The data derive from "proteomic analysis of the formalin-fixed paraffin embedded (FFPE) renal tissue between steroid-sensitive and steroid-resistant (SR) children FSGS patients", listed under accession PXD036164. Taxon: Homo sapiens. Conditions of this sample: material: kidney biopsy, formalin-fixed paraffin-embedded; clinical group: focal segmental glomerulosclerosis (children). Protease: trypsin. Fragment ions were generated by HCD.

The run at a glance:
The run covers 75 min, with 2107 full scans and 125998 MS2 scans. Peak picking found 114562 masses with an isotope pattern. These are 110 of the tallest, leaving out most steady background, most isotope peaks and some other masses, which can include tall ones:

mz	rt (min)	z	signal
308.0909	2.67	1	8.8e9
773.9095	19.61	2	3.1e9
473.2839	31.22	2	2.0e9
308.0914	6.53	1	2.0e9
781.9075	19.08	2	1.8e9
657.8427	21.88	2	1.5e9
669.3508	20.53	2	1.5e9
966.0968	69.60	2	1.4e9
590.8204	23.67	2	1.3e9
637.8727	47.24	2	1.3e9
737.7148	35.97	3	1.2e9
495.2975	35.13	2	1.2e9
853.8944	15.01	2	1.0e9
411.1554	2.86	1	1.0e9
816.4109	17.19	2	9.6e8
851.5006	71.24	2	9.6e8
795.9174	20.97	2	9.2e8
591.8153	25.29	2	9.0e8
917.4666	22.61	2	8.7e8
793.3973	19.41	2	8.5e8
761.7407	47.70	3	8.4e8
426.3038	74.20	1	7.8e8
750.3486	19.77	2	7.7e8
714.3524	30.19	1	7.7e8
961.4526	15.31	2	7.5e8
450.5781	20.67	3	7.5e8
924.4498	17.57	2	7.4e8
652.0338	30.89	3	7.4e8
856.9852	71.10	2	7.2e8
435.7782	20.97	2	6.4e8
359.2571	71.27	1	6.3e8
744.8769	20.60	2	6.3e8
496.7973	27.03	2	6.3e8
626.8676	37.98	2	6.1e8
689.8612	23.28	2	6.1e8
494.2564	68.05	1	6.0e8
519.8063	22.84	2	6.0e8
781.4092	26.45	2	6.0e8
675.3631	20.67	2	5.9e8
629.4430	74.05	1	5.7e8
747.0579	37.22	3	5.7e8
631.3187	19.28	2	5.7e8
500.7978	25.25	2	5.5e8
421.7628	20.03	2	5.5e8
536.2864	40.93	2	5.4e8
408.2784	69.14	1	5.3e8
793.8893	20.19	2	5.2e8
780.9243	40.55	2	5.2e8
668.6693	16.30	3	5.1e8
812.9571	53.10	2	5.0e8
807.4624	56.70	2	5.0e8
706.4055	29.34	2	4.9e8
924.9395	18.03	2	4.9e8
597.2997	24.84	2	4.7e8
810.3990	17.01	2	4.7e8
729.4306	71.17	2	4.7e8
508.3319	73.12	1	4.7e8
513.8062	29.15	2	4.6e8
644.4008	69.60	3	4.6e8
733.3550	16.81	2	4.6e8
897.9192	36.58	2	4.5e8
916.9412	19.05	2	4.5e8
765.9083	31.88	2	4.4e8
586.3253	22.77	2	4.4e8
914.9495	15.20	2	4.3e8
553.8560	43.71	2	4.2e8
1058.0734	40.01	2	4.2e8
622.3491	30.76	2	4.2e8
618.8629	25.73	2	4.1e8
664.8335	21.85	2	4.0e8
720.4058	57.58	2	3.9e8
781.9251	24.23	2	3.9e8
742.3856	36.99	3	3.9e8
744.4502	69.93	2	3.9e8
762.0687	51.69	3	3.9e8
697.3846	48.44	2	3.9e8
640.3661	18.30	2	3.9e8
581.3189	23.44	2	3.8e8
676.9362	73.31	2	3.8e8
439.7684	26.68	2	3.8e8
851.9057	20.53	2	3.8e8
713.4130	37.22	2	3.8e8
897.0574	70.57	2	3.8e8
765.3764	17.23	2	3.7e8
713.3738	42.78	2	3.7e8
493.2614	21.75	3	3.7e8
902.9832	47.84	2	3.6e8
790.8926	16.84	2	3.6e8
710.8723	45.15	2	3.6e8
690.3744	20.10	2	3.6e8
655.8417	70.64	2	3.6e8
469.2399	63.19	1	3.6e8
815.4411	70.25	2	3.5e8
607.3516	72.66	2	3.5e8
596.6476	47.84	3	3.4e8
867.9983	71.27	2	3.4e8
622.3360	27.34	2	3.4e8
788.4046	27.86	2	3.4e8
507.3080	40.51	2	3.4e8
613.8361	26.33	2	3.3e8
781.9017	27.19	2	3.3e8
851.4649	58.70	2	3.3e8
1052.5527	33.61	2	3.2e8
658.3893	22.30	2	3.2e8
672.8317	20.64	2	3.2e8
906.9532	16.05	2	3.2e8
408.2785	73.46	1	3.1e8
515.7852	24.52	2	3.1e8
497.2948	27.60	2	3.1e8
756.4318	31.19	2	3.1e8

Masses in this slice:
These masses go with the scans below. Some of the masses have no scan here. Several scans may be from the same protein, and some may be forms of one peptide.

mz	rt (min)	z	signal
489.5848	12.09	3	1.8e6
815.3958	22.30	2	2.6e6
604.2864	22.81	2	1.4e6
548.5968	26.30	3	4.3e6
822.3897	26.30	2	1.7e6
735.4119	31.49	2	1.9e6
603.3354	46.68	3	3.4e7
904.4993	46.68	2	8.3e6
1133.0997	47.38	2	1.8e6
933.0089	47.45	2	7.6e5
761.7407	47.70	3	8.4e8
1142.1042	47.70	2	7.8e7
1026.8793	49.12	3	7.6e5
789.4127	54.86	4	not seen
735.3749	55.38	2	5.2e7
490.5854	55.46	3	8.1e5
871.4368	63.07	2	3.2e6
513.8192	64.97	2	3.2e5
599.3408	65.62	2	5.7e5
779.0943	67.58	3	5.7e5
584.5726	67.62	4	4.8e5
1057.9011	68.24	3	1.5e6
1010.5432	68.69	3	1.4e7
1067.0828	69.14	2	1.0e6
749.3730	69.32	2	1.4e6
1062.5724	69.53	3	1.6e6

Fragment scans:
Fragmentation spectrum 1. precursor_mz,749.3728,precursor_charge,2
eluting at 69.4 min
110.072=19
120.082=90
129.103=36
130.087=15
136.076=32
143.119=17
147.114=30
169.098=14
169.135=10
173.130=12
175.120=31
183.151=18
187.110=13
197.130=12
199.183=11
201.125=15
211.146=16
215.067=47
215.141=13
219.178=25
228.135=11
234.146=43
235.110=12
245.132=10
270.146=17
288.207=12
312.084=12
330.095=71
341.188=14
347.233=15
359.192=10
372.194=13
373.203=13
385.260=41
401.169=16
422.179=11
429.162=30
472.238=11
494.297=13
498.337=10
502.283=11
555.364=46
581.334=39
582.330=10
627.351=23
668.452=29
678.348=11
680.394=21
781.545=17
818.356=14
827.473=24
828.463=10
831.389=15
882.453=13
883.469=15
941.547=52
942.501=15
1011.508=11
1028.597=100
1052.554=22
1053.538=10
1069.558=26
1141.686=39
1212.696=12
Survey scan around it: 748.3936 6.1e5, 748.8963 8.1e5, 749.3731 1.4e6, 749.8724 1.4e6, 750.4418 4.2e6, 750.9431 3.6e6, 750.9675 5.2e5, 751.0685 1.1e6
Fragment annotation: 147.114 is y1, 234.146 is y2, 347.233 is y3, 494.297 is y4, 581.334 is y5, 680.394 is y6, 827.473 is y7, 1069.558 is y9, 215.067 is b2, 330.095 is b3, 429.162 is b4, 129.103 is y1-H2O, 130.087 is y1-NH3, 1052.554 is y9-NH3, 312.084 is b3-H2O, 401.169 is a4, 120.082 is F immonium
ID: (+27.99)-DADVQNFVSFISK
ID confidence: 85%
Other possibilities: none of these (15%)

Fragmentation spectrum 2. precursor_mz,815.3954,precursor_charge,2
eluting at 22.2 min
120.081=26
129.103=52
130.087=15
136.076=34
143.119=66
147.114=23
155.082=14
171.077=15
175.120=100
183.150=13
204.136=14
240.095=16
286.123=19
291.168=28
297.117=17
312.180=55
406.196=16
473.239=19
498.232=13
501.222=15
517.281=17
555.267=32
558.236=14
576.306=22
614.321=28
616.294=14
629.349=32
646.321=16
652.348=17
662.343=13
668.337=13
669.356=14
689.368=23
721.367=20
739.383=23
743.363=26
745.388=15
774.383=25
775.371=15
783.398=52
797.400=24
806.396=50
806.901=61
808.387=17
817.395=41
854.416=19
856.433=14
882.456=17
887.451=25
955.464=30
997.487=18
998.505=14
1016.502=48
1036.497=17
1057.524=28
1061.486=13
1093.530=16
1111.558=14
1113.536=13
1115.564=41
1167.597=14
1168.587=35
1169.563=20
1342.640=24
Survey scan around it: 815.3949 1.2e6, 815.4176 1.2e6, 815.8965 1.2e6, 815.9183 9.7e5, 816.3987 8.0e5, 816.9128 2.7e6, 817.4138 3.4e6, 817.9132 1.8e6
Fragment annotation: 175.120 is y1, 312.180 is y2, 555.267 is y5, 739.383 is y7, 854.416 is y8, 955.464 is y9, 1111.558 is y11, 1168.587 is y12, 721.367 is y7-H2O, 1093.530 is y11-H2O, 240.095 is b2-H2O, 297.117 is b3-H2O, 558.236 is b6-H2O, 806.396 is precursor-H2O²⁺, 120.081 is F immonium, 806.901 is precursor-H2O²⁺ iso1
ID: EQGFGGVTDAIGADHR
ID confidence: 99%

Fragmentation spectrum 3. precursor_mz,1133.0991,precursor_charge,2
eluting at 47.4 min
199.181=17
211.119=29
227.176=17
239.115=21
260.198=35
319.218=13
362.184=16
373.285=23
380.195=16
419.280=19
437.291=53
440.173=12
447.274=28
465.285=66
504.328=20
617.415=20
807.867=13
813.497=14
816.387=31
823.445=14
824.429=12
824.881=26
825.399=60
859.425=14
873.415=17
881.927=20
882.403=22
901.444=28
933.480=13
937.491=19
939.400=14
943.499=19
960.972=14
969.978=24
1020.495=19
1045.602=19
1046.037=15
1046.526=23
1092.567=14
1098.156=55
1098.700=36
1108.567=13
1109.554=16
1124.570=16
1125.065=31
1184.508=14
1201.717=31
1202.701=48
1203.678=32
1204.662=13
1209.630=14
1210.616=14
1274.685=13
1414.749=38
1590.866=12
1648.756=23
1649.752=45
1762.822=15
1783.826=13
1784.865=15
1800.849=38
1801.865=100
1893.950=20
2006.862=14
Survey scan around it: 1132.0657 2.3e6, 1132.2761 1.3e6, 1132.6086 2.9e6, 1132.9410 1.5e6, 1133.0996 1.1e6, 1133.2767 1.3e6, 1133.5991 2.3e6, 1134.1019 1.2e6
Fragment annotation: 260.198 is y2, 373.285 is y3, 504.328 is y4, 617.415 is y5, 943.499 is y8, 227.176 is b2, 465.285 is b4, 823.445 is b7, 937.491 is b8, 1108.567 is b10, 1209.630 is b11, 1648.756 is b15, 824.881 is b15²⁺, 960.972 is y17-NH3²⁺, 447.274 is b4-H2O, 816.387 is b15-NH3²⁺, 199.181 is a2, 437.291 is a4, 1124.570 is precursor-NH3²⁺, 1125.065 is precursor-NH3²⁺ iso1, 1649.752 is b15 iso1
ID: IITHPNFNGNTLDND(-18.01)IMLIK
ID confidence: 20%
Other possibilities: IITHPNFNGNTLD(-18.01)NDIMLIK (20%); none of these (60%)

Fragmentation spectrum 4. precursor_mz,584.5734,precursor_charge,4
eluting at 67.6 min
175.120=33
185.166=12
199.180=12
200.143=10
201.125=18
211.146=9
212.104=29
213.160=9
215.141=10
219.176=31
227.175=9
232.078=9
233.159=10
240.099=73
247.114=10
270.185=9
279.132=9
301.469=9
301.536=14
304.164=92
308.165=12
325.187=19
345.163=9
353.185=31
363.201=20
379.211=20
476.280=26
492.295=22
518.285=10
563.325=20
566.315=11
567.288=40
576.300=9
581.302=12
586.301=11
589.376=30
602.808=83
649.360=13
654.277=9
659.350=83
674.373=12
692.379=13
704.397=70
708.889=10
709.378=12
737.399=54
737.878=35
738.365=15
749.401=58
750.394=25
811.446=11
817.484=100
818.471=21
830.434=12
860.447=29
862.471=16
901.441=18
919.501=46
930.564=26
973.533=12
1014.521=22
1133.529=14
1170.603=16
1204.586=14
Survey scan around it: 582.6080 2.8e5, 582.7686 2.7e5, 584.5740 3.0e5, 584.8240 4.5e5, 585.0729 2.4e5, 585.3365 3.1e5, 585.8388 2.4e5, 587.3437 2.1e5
Fragment annotation: 175.120 is y1, 304.164 is y2, 674.373 is y5, 860.447 is y7, 973.533 is y8, 325.187 is y8³⁺, 567.288 is y9²⁺, 1204.586 is y10, 602.808 is y10²⁺, 659.350 is y11²⁺, 708.889 is y12²⁺, 737.399 is y13²⁺, 379.211 is b4, 492.295 is b5, 563.325 is b6, 692.379 is b7, 749.401 is b8, 862.471 is b9, 919.501 is b10, 185.166 is int VI-CO, 213.160 is int VI, 232.078 is int AC(+57.02), 270.185 is int LGV, 345.163 is int IAC(+57.02)
ID: VAHALAEGLGVIAC(+57.02)IGEK(+14.02)LDER
ID confidence: 50%
Other possibilities: VAHALAEGLGVIAC(+57.02)IGE(+14.02)KLDER (20%); VAHALAEGLGVIAC(+57.02)IGEKLD(+14.02)ER (15%); none of these (15%)

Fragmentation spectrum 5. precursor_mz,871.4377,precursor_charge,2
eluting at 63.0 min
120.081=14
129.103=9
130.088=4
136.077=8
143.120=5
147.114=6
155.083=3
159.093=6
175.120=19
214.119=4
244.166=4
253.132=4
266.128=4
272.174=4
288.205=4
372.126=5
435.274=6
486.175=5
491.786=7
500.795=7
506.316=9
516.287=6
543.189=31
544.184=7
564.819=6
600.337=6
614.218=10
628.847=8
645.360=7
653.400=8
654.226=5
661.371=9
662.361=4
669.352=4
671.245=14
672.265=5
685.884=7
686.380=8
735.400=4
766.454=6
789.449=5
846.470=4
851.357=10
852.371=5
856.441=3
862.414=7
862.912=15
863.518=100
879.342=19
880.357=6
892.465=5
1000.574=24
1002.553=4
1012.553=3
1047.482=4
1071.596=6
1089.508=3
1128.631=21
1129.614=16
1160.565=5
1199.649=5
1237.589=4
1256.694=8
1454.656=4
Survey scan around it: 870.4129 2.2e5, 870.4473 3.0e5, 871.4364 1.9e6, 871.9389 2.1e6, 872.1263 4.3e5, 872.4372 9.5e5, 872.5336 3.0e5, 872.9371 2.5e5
Fragment annotation: 175.120 is y1, 288.205 is y2, 435.274 is y3, 506.316 is y4, 766.454 is y6, 863.518 is y7, 1000.574 is y8, 500.795 is y8²⁺, 1071.596 is y9, 1128.631 is y10, 564.819 is y10²⁺, 1199.649 is y11, 600.337 is y11²⁺, 1256.694 is y12, 628.847 is y12²⁺, 735.400 is y14²⁺, 372.126 is b3, 543.189 is b5, 614.218 is b6, 671.245 is b7, 879.342 is b9, 1454.656 is b14, 654.226 is b7-NH3, 862.414 is precursor-H2O²⁺, 862.912 is precursor-NH3²⁺, 214.119 is int VN, 120.081 is F immonium
ID: C(+39.99)EVNGAGAHPLFAFLR
ID confidence: 75%
Other possibilities: none of these (25%)

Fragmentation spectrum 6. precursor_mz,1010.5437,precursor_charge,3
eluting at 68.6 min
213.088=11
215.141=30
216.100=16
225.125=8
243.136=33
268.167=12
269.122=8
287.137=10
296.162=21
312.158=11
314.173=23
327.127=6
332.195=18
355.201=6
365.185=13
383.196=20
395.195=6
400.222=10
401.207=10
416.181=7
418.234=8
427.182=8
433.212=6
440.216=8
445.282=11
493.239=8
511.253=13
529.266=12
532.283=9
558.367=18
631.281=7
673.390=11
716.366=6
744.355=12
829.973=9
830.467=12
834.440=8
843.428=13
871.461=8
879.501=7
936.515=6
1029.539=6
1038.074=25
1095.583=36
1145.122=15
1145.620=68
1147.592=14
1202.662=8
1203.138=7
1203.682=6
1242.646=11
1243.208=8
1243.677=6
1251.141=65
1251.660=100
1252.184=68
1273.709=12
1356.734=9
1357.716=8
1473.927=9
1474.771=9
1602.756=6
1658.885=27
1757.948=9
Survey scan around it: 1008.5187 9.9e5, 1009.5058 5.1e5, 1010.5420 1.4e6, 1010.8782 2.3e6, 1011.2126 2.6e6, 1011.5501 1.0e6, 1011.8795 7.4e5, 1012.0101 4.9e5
Fragment annotation: 332.195 is y3, 445.282 is y4, 558.367 is y5, 673.390 is y6, 1145.620 is y10, 1273.709 is y11, 1658.885 is y16, 829.973 is y16²⁺, 1757.948 is y17, 879.501 is y17²⁺, 1038.074 is y20²⁺, 1095.583 is y21²⁺, 1145.122 is y22²⁺, 1202.662 is y23²⁺, 243.136 is b2, 314.173 is b3, 401.207 is b4, 529.266 is b5, 1242.646 is y24-NH3²⁺, 225.125 is b2-H2O, 296.162 is b3-H2O, 383.196 is b4-H2O, 511.253 is b5-H2O, 215.141 is a2, 213.088 is int PD, 216.100 is int SQ, 287.137 is int ASQ, 312.158 is int PDV, 355.201 is int KPE, 400.222 is int LASQ, 427.182 is int PDVD, 433.212 is int DGFL, 440.216 is int QPDV, 830.467 is y16²⁺ iso1
ID: ELASQPDVDGFLVGGASLKPEFVDIINAK
ID confidence: 99%

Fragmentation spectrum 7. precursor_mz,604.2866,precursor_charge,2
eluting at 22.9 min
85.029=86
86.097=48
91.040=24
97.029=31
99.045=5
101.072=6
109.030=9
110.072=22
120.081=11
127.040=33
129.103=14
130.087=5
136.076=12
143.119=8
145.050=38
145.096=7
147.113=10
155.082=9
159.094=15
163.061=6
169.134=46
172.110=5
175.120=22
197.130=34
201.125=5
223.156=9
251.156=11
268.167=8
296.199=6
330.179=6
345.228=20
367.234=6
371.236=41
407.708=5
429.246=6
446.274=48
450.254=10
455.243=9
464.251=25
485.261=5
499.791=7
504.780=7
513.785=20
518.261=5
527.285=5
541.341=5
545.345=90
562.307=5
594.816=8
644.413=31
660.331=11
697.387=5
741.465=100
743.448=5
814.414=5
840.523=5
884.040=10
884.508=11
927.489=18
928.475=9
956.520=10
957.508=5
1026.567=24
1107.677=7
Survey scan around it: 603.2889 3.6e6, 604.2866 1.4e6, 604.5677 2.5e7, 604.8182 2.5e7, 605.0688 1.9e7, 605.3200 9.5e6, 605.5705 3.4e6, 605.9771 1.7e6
Fragment annotation: none made
ID: no confident match

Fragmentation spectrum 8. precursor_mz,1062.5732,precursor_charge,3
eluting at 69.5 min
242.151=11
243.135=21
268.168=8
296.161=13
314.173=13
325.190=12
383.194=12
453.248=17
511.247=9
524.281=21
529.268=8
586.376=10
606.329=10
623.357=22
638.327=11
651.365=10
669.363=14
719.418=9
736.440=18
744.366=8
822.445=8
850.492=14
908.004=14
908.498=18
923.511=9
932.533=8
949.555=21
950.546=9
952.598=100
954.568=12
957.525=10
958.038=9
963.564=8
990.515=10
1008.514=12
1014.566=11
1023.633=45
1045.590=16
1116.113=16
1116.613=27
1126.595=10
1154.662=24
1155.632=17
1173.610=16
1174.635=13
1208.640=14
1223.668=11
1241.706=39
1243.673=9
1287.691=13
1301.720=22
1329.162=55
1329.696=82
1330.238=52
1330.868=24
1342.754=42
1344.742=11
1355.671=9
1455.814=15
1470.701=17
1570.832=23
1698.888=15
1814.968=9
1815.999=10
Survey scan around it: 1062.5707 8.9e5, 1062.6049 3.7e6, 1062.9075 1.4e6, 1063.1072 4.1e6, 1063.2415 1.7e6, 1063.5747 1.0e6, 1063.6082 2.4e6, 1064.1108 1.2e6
Fragment annotation: 1301.720 is y11, 651.365 is y11²⁺, 1814.968 is y17, 908.004 is y17²⁺, 957.525 is y18²⁺, 1116.113 is y21²⁺, 243.135 is b2, 314.173 is b3, 529.268 is b5, 296.161 is b3-H2O, 383.194 is b4-H2O, 511.247 is b5-H2O, 908.498 is y17²⁺ iso1, 1116.613 is y21²⁺ iso1
ID: ELASQPDVDGFLVGGASLKPE(+14.02)FVDIINAK(+14.02)Q
ID confidence: 15%
Other possibilities: ELASQPDVDGFLVGGASLKPEFVD(+14.02)IINAK(+14.02)Q (10%); none of these (75%)

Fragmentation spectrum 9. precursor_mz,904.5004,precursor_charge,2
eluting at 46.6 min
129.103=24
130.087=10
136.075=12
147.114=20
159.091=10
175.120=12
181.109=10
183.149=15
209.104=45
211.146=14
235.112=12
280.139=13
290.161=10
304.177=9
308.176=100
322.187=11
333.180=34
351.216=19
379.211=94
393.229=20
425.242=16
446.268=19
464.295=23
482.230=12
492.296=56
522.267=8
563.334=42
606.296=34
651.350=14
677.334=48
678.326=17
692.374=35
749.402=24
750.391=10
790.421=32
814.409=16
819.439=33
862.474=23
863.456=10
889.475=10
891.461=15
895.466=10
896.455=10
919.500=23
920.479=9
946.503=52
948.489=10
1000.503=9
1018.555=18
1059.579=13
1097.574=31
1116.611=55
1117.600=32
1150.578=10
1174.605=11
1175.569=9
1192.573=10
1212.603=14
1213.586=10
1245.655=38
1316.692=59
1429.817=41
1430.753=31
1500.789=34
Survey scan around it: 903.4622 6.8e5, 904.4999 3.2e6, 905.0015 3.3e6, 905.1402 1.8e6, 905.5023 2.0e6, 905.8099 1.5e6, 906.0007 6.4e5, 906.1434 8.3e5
Fragment annotation: 147.114 is y1, 333.180 is y3, 446.268 is y4, 606.296 is y5, 677.334 is y6, 790.421 is y7, 889.475 is y8, 946.503 is y9, 1059.579 is y10, 1116.611 is y11, 1245.655 is y12, 1316.692 is y13, 1500.789 is y15, 819.439 is y16²⁺, 308.176 is b3, 379.211 is b4, 492.296 is b5, 563.334 is b6, 692.374 is b7, 749.402 is b8, 862.474 is b9, 919.500 is b10, 1018.555 is b11, 129.103 is y1-H2O, 130.087 is y1-NH3, 290.161 is b3-H2O, 351.216 is a4, 181.109 is int AH-CO, 209.104 is int AH, 280.139 is int AHA, 322.187 is int HAL, 393.229 is int AHAL
ID: VAHALAEGLGVIAC(+57.02)IGEK
ID confidence: 99%

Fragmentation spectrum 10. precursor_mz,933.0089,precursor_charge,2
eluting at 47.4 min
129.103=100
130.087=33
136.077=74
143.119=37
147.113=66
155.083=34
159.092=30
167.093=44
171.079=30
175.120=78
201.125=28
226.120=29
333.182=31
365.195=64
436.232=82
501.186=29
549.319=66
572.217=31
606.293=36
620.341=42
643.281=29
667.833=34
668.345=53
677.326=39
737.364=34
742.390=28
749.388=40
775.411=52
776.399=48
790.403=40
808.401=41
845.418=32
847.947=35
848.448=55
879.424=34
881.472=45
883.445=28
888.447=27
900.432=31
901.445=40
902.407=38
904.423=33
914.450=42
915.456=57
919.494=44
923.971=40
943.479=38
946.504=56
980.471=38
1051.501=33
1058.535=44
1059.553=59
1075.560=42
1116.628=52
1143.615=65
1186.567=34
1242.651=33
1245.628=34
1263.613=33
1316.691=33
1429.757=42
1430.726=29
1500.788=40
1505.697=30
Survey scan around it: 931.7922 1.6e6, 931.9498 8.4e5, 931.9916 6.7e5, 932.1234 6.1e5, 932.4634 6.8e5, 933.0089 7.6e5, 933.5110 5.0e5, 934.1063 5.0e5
Against scan 9, the neutral mass is about 57.02 Da heavier. Recurring here: scan 9's y5, y6, y7, y9, y11, y12, y13 and y15. Moved by the same mass: that scan's b3 to 365.195, b4 to 436.232, b5 to 549.319, b6 to 620.341, b7 to 749.388.
Fragment annotation: 147.113 is y1, 333.182 is y3, 606.293 is y5, 677.326 is y6, 790.403 is y7, 946.504 is y9, 1116.628 is y11, 1245.628 is y12, 1316.691 is y13, 1429.757 is y14, 1500.788 is y15, 847.947 is y16²⁺, 365.195 is b3, 436.232 is b4, 549.319 is b5, 620.341 is b6, 749.388 is b7, 919.494 is b9, 129.103 is y1-H2O, 130.087 is y1-NH3, 742.390 is y15-NH3²⁺, 143.119 is a2, 848.448 is y16²⁺ iso1
ID: VAH(+57.02)ALAEGLGVIAC(+57.02)IGEK
ID confidence: 75%
Other possibilities: (+57.02)-VAHALAEGLGVIAC(+57.02)IGEK (15%)

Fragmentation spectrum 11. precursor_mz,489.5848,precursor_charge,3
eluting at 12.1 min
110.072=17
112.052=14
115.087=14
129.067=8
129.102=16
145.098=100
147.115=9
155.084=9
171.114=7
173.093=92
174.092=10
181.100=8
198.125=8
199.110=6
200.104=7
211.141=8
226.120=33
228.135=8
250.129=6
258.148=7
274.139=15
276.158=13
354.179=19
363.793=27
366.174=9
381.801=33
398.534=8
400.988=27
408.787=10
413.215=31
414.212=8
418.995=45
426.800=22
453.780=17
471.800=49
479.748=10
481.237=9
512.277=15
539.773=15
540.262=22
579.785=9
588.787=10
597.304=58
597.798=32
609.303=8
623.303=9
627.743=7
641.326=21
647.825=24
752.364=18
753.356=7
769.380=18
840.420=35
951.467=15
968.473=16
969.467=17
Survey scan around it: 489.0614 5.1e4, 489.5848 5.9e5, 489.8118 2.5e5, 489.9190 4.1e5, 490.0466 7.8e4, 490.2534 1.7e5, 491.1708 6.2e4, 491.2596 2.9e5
Fragment annotation: 147.115 is y1, 276.158 is y2, 413.215 is y3, 512.277 is y4, 641.326 is y5, 769.380 is y6, 840.420 is y7, 968.473 is y8, 597.304 is y10²⁺, 398.534 is y10³⁺, 647.825 is y11²⁺, 173.093 is b2, 274.139 is b3, 129.102 is y1-H2O, 258.148 is y2-H2O, 623.303 is y5-H2O, 752.364 is y6-NH3, 951.467 is y8-NH3, 539.773 is y9-H2O²⁺, 540.262 is y9-NH3²⁺, 588.787 is y10-NH3²⁺, 155.084 is b2-H2O, 481.237 is b5-H2O, 609.303 is b6-H2O, 145.098 is a2, 198.125 is int PQ-CO, 200.104 is int QA, 226.120 is int PQ, 354.179 is int PQQ, 110.072 is H immonium
ID: TATPQQAQEVHEK
ID confidence: 99%

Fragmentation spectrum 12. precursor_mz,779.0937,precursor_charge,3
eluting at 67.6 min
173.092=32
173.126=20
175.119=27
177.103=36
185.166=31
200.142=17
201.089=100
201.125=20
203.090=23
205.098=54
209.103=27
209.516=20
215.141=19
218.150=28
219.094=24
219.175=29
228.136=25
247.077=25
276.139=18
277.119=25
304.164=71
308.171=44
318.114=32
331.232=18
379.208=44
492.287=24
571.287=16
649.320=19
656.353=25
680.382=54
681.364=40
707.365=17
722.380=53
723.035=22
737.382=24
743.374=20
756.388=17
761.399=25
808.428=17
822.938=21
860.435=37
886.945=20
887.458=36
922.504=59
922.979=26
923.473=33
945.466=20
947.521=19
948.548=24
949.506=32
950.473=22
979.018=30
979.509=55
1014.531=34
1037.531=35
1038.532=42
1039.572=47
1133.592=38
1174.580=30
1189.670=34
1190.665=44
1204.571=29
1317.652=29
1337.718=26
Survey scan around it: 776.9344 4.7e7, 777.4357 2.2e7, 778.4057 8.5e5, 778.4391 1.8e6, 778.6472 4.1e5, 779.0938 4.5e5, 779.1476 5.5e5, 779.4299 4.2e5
Fragment annotation: 175.119 is y1, 304.164 is y2, 860.435 is y7, 1204.571 is y10, 1317.652 is y11, 737.382 is y13²⁺, 886.945 is y16²⁺, 979.018 is y18²⁺, 1014.531 is y19²⁺, 722.380 is y20³⁺, 308.171 is b3, 379.208 is b4, 492.287 is b5, 201.089 is y3-H2O²⁺
ID: VAHALAEGLGVIAC(+57.02)IGEK(+14.02)LDER
ID confidence: 25%
Other possibilities: VAHALAEGLGVIAC(+57.02)IGE(+14.02)KLDER (10%); VAHALAEGLGVIAC(+57.02)IGEKLD(+14.02)ER (5%); none of these (60%)

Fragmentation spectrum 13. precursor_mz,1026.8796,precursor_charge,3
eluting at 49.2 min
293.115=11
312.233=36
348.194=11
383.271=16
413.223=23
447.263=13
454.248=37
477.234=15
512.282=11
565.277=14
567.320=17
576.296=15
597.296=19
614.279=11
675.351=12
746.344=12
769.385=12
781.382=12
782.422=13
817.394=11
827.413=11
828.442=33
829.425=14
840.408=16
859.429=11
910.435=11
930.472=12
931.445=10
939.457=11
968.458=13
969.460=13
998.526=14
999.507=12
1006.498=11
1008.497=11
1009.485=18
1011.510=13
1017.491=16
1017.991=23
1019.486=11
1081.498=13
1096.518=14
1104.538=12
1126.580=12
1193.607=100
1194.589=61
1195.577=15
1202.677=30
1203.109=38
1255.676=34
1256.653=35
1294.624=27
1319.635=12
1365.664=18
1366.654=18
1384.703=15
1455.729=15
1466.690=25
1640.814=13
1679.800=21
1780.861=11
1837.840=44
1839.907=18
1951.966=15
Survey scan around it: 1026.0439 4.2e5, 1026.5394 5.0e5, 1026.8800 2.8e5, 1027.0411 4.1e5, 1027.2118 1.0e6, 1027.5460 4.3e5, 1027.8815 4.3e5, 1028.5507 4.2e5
Fragment annotation: 512.282 is y4, 769.385 is y6, 840.408 is y7, 968.458 is y8, 1096.518 is y9, 1193.607 is y10, 597.296 is y10²⁺, 1294.624 is y11, 1365.664 is y12, 1466.690 is y13, 1679.800 is y15, 1780.861 is y16, 1011.510 is y19²⁺, 1104.538 is y20²⁺, 312.233 is b3, 383.271 is b4, 910.435 is y17-H2O²⁺, 477.234 is int LAYE, 969.460 is y8 iso1
ID: VVLAYEPVWAIGTGK(+27.99)TATPQQAQEVHEK
ID confidence: 40%
Other possibilities: none of these (60%)

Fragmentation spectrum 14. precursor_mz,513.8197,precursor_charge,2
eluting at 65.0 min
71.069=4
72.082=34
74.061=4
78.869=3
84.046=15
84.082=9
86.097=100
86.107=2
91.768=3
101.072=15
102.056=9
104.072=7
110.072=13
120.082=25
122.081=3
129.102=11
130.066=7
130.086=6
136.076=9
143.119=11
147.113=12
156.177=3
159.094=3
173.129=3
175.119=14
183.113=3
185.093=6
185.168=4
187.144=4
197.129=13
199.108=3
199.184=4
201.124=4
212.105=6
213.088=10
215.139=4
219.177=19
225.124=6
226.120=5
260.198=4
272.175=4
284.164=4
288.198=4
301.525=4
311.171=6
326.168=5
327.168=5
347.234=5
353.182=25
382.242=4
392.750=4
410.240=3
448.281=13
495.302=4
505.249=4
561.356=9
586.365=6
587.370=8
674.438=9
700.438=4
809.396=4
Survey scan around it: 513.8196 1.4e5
Fragment annotation: 147.113 is y1, 260.198 is y2, 347.234 is y3, 448.281 is y4, 561.356 is y5, 674.438 is y6, 225.124 is b2, 353.182 is b3, 129.102 is y1-H2O, 130.086 is y1-NH3, 272.175 is y5-H2O²⁺, 392.750 is y7-H2O²⁺, 84.046 is a1, 197.129 is a2, 173.129 is int SL-CO, 183.113 is int SL-H2O, 187.144 is int IT-CO, 201.124 is int SL, 215.139 is int IT, 74.061 is T immonium, 84.082 is K-NH3 immonium, 86.097 is L/I immonium, 101.072 is Q immonium
ID: (-17.03)-QLQLITSLK
ID confidence: 99%

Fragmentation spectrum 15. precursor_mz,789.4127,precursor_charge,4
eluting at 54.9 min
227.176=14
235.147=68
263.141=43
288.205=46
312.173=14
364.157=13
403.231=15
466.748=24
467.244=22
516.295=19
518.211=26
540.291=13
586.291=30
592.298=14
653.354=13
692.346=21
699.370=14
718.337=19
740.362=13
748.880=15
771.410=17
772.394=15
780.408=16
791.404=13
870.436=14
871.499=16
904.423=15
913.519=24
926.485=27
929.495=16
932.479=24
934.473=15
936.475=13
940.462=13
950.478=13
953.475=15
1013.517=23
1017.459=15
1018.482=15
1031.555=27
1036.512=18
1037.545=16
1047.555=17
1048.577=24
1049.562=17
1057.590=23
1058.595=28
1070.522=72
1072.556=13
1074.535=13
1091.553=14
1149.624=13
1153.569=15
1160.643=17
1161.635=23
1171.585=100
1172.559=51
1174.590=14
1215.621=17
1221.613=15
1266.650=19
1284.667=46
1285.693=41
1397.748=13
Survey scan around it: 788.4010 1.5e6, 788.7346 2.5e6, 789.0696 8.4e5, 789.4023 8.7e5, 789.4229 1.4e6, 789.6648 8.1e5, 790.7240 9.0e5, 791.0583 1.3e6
Fragment annotation: none made
ID: unassigned

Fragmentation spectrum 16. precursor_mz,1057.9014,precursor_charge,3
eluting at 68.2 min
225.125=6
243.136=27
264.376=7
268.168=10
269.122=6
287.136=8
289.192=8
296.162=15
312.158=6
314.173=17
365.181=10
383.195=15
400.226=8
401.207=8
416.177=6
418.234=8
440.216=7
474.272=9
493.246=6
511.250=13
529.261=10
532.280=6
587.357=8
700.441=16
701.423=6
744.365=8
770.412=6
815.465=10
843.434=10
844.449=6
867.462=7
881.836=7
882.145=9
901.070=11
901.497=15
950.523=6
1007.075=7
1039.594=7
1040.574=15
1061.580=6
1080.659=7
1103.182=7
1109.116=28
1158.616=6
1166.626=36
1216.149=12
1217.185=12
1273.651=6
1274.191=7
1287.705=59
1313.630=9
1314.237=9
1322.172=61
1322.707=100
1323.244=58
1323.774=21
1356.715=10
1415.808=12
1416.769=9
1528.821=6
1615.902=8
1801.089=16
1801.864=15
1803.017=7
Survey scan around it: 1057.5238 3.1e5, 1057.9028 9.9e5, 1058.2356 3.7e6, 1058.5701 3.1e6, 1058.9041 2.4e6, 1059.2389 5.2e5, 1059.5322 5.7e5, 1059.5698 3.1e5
Against scan 6, the neutral mass is about 142.07 Da heavier. Recurring here: that scan's b2, b3, b4 and b5. Moved by the same mass: scan 6's y3 to 474.272 (y4 here), y4 to 587.357 (y5 here), y5 to 700.441 (y6 here), y6 to 815.465 (y7 here), y10 to 1287.705 (y11 here).
Fragment annotation: 289.192 is y2, 474.272 is y4, 587.357 is y5, 700.441 is y6, 815.465 is y7, 1061.580 is y9, 1287.705 is y11, 1415.808 is y12, 1615.902 is y14, 950.523 is y18²⁺, 1007.075 is y19²⁺, 1109.116 is y21²⁺, 1166.626 is y22²⁺, 1216.149 is y23²⁺, 243.136 is b2, 314.173 is b3, 401.207 is b4, 529.261 is b5, 225.125 is b2-H2O, 296.162 is b3-H2O, 383.195 is b4-H2O, 511.250 is b5-H2O, 287.136 is int ASQ, 312.158 is int PDV, 440.216 is int QPDV
ID: ELASQPDVDGFLVGGASLKPEFVDIINAK(+14.02)Q
ID confidence: 85%
Other possibilities: none of these (15%)

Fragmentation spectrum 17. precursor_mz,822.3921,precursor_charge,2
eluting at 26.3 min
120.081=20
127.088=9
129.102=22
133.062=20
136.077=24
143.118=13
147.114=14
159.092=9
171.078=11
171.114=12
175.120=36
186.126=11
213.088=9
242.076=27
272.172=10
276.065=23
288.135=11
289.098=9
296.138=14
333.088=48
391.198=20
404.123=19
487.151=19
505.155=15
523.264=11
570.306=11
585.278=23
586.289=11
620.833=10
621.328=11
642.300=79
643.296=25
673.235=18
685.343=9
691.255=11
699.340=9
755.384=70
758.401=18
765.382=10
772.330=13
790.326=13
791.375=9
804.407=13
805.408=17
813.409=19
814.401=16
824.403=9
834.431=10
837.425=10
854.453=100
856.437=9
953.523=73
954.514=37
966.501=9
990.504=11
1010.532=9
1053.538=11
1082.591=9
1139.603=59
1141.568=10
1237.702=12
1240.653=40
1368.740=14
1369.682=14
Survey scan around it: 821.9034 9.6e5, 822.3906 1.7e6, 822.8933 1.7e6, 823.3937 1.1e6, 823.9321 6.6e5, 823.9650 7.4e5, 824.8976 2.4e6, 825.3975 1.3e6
Fragment annotation: 175.120 is y1, 391.198 is y3, 585.278 is y4, 642.300 is y5, 755.384 is y6, 854.453 is y7, 953.523 is y8, 1139.603 is y9, 570.306 is y9²⁺, 1240.653 is y10, 620.833 is y10²⁺, 276.065 is b2, 333.088 is b3, 404.123 is b4, 691.255 is b6, 790.326 is b7, 837.425 is y7-NH3, 143.118 is int LG-CO, 171.114 is int LG, 288.135 is int TW, 289.098 is int C(+57.02)GA, 159.092 is W immonium, 621.328 is y10²⁺ iso1
ID: DC(+57.02)GATWVVLGH(+57.02)SER
ID confidence: 90%

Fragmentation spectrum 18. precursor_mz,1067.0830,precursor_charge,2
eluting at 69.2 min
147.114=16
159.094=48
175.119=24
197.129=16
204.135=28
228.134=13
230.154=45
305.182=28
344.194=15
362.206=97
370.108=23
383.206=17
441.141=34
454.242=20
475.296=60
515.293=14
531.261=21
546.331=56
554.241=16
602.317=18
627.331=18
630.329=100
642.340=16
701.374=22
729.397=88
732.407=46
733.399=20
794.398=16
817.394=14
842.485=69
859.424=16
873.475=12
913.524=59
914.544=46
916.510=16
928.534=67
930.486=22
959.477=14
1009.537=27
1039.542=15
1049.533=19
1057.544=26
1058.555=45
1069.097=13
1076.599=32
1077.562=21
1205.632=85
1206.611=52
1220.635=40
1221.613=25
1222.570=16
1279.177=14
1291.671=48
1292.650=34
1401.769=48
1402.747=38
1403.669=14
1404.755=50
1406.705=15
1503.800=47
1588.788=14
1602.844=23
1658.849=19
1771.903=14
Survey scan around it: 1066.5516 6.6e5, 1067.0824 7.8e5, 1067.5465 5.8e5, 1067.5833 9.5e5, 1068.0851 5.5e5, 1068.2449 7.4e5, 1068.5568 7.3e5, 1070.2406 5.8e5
Fragment annotation: 147.114 is y1, 204.135 is y2, 305.182 is y3, 362.206 is y4, 475.296 is y5, 546.331 is y6, 732.407 is y7, 928.534 is y9, 1220.635 is y11, 1291.671 is y12, 1404.755 is y13, 1503.800 is y14, 916.510 is y17²⁺, 531.261 is b4, 630.329 is b5, 729.397 is b6, 842.485 is b7, 913.524 is b8, 1076.599 is b9, 1205.632 is b10, 1401.769 is b12, 701.374 is b12²⁺, 794.398 is b13²⁺, 1658.849 is b14, 344.194 is y4-H2O, 1039.542 is y10-H2O, 602.317 is y11-NH3²⁺, 1058.555 is precursor-NH3²⁺, 197.129 is int PV, 159.094 is W immonium
ID: DWSK(+14.02)VVLAYEPVWAIGTGK
ID confidence: 80%
Other possibilities: D(+14.02)WSKVVLAYEPVWAIGTGK (5%); none of these (15%)

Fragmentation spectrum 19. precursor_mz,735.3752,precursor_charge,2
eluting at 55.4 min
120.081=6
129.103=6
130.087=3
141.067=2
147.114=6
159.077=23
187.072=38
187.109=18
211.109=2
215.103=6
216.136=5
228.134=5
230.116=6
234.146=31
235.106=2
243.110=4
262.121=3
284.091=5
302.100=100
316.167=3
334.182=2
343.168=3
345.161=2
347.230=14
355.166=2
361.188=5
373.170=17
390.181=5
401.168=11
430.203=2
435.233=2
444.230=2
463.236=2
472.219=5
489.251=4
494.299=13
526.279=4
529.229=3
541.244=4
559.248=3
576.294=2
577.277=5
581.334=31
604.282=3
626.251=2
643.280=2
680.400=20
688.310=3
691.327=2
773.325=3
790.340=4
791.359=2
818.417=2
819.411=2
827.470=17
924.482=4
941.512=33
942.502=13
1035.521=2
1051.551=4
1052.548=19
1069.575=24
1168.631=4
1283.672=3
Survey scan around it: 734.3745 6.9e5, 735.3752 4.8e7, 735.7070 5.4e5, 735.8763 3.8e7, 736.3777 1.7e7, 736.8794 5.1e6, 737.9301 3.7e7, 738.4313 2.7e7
Compared with scan 1, the neutral mass is about 28.00 Da lighter. The peaks in common include scan 1's y1, y2, y3, y4, y5, y6, y7 and y9. Moved by the same mass: that scan's b2 to 187.072, b3 to 302.100, b4 to 401.168.
Fragment annotation: 147.114 is y1, 234.146 is y2, 347.230 is y3, 494.299 is y4, 581.334 is y5, 680.400 is y6, 827.470 is y7, 941.512 is y8, 1069.575 is y9, 1168.631 is y10, 1283.672 is y11, 187.072 is b2, 302.100 is b3, 401.168 is b4, 529.229 is b5, 790.340 is b7, 129.103 is y1-H2O, 130.087 is y1-NH3, 216.136 is y2-H2O, 924.482 is y8-NH3, 1052.548 is y9-NH3, 526.279 is y9-H2O²⁺, 284.091 is b3-H2O, 159.077 is a2, 187.109 is int VS, 215.103 is int DV, 228.134 is int VQ, 235.106 is int SF, 243.110 is int QN, 262.121 is int NF, 361.188 is int NFV, 390.181 is int QNF, 489.251 is int VQNF, 120.081 is F immonium
ID: DADVQNFVSFISK
ID confidence: 99%

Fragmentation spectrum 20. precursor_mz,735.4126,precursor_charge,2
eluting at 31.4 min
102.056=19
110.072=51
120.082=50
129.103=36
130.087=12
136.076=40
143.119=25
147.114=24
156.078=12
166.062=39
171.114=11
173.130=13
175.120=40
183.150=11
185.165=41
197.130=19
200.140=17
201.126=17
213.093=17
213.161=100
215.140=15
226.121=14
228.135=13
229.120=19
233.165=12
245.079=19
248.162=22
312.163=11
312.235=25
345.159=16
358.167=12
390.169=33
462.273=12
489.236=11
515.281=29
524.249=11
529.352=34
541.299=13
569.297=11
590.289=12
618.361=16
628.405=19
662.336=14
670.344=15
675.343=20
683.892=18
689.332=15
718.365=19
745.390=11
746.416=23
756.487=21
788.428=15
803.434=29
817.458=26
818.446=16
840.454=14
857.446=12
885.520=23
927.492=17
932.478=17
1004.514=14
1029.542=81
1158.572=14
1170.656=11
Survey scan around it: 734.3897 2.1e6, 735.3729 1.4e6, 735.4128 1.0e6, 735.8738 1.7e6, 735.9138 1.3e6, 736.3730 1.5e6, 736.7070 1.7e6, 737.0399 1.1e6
Fragment annotation: none made
ID: unassigned

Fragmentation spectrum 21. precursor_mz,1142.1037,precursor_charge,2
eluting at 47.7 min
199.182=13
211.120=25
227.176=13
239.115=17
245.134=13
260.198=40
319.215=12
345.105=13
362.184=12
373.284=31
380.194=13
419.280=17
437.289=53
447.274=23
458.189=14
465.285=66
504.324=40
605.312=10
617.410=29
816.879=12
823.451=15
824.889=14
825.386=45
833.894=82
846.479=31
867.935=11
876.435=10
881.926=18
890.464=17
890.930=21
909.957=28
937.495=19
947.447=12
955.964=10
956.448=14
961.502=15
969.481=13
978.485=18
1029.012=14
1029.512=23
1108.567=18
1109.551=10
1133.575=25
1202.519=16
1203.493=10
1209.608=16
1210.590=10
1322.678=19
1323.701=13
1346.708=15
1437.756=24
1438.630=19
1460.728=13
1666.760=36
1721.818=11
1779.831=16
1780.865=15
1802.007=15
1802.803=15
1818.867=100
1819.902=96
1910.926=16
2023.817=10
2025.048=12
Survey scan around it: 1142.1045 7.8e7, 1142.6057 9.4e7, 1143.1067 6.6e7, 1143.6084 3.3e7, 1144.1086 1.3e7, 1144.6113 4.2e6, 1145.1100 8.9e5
Fragment annotation: 260.198 is y2, 373.284 is y3, 504.324 is y4, 617.410 is y5, 846.479 is y7, 961.502 is y8, 1346.708 is y12, 1460.728 is y13, 909.957 is y16²⁺, 978.485 is y17²⁺, 1029.012 is y18²⁺, 227.176 is b2, 465.285 is b4, 823.451 is b7, 937.495 is b8, 1108.567 is b10, 1209.608 is b11, 605.312 is b11²⁺, 1322.678 is b12, 1666.760 is b15, 833.894 is b15²⁺, 1910.926 is b17, 955.964 is b17²⁺, 969.481 is y17-H2O²⁺, 447.274 is b4-H2O, 824.889 is b15-H2O²⁺, 825.386 is b15-NH3²⁺, 881.926 is b16-NH3²⁺, 947.447 is b17-NH3²⁺, 199.182 is a2, 437.289 is a4, 1133.575 is precursor-NH3²⁺, 211.120 is int TH-CO, 239.115 is int TH, 245.134 is int IM, 345.105 is int DND, 458.189 is int LDND, 1029.512 is y18²⁺ iso1
ID: IITHPNFNGNTLDNDIMLIK
ID confidence: 99%

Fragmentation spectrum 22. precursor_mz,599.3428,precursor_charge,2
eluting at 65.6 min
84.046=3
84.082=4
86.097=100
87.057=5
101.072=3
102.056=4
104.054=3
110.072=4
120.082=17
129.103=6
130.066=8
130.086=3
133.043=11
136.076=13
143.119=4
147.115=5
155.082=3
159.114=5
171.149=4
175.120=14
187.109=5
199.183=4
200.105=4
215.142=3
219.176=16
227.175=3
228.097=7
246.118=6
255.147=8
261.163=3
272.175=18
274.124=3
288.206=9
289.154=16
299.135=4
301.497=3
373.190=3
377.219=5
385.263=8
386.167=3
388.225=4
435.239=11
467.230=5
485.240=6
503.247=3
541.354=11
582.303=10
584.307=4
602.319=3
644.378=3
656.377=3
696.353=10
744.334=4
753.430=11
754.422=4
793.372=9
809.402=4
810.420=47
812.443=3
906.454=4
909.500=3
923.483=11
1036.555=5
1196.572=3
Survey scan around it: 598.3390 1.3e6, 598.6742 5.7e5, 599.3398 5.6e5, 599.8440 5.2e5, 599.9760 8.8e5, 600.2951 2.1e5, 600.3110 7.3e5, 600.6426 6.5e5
Fragment annotation: 175.120 is y1, 288.206 is y2, 385.263 is y3, 541.354 is y5, 656.377 is y6, 753.430 is y7, 377.219 is y7²⁺, 909.500 is y9, 289.154 is b2, 388.225 is b3, 696.353 is b7-H2O, 261.163 is a2, 86.097 is L/I immonium, 120.082 is F immonium
ID: (+27.99)-FLVGPDGVPLR
ID confidence: 80%
Other possibilities: none of these (20%)

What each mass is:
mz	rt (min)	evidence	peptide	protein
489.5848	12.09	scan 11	TATPQQAQEVHEK	TPI1
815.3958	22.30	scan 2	EQGFGGVTDAIGADHR	DHODH
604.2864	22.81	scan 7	unknown	-
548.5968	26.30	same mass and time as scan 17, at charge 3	DC(+57.02)GATWVVLGH(+57.02)SER	TPI1
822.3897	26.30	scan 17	DC(+57.02)GATWVVLGH(+57.02)SER	TPI1
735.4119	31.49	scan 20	unknown	-
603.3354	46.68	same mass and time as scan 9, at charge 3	VAHALAEGLGVIAC(+57.02)IGEK	TPI1
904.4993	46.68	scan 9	VAHALAEGLGVIAC(+57.02)IGEK	TPI1
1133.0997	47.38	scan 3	IITHPNFNGNTLDND(-18.01)IMLIK (only a guess)	Trypsin (P00761) of Sus scrofa, a contaminant, if the peptide is right
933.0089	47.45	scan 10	VAH(+57.02)ALAEGLGVIAC(+57.02)IGEK (site uncertain)	TPI1
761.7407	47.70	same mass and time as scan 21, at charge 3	IITHPNFNGNTLDNDIMLIK	Trypsin (P00761) of Sus scrofa, a contaminant
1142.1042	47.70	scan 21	IITHPNFNGNTLDNDIMLIK	Trypsin (P00761) of Sus scrofa, a contaminant
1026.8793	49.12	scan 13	VVLAYEPVWAIGTGK(+27.99)TATPQQAQEVHEK (only a guess)	TPI1, if the peptide is right
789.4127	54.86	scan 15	unknown	-
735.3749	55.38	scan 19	DADVQNFVSFISK	ECI1
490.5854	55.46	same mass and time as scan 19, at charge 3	DADVQNFVSFISK	ECI1
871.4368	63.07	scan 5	C(+39.99)EVNGAGAHPLFAFLR (uncertain)	GPX1, if the peptide is right
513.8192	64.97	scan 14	(-17.03)-QLQLITSLK	SHTN1
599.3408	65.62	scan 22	(+27.99)-FLVGPDGVPLR (uncertain)	GPX1, if the peptide is right
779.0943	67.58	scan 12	VAHALAEGLGVIAC(+57.02)IGEK(+14.02)LDER (only a guess)	TPI1, if the peptide is right
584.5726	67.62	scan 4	VAHALAEGLGVIAC(+57.02)IGEK(+14.02)LDER (site uncertain)	TPI1
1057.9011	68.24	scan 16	ELASQPDVDGFLVGGASLKPEFVDIINAK(+14.02)Q	TPI1
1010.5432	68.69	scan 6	ELASQPDVDGFLVGGASLKPEFVDIINAK	TPI1
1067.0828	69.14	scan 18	DWSK(+14.02)VVLAYEPVWAIGTGK (site uncertain)	TPI1
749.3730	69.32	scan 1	(+27.99)-DADVQNFVSFISK	ECI1
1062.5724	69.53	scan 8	ELASQPDVDGFLVGGASLKPE(+14.02)FVDIINAK(+14.02)Q (only a guess)	TPI1, if the peptide is right

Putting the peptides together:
- Scans 4, 6, 9, 10, 11, 16, 17 and 18: 7 peptides of Triosephosphate isomerase (TPI1, P60174). These scans cover residues 86-99, 114-135, 157-188 and 220-249 of its 249 residues. Scans 8, 12 and 13 may belong here too.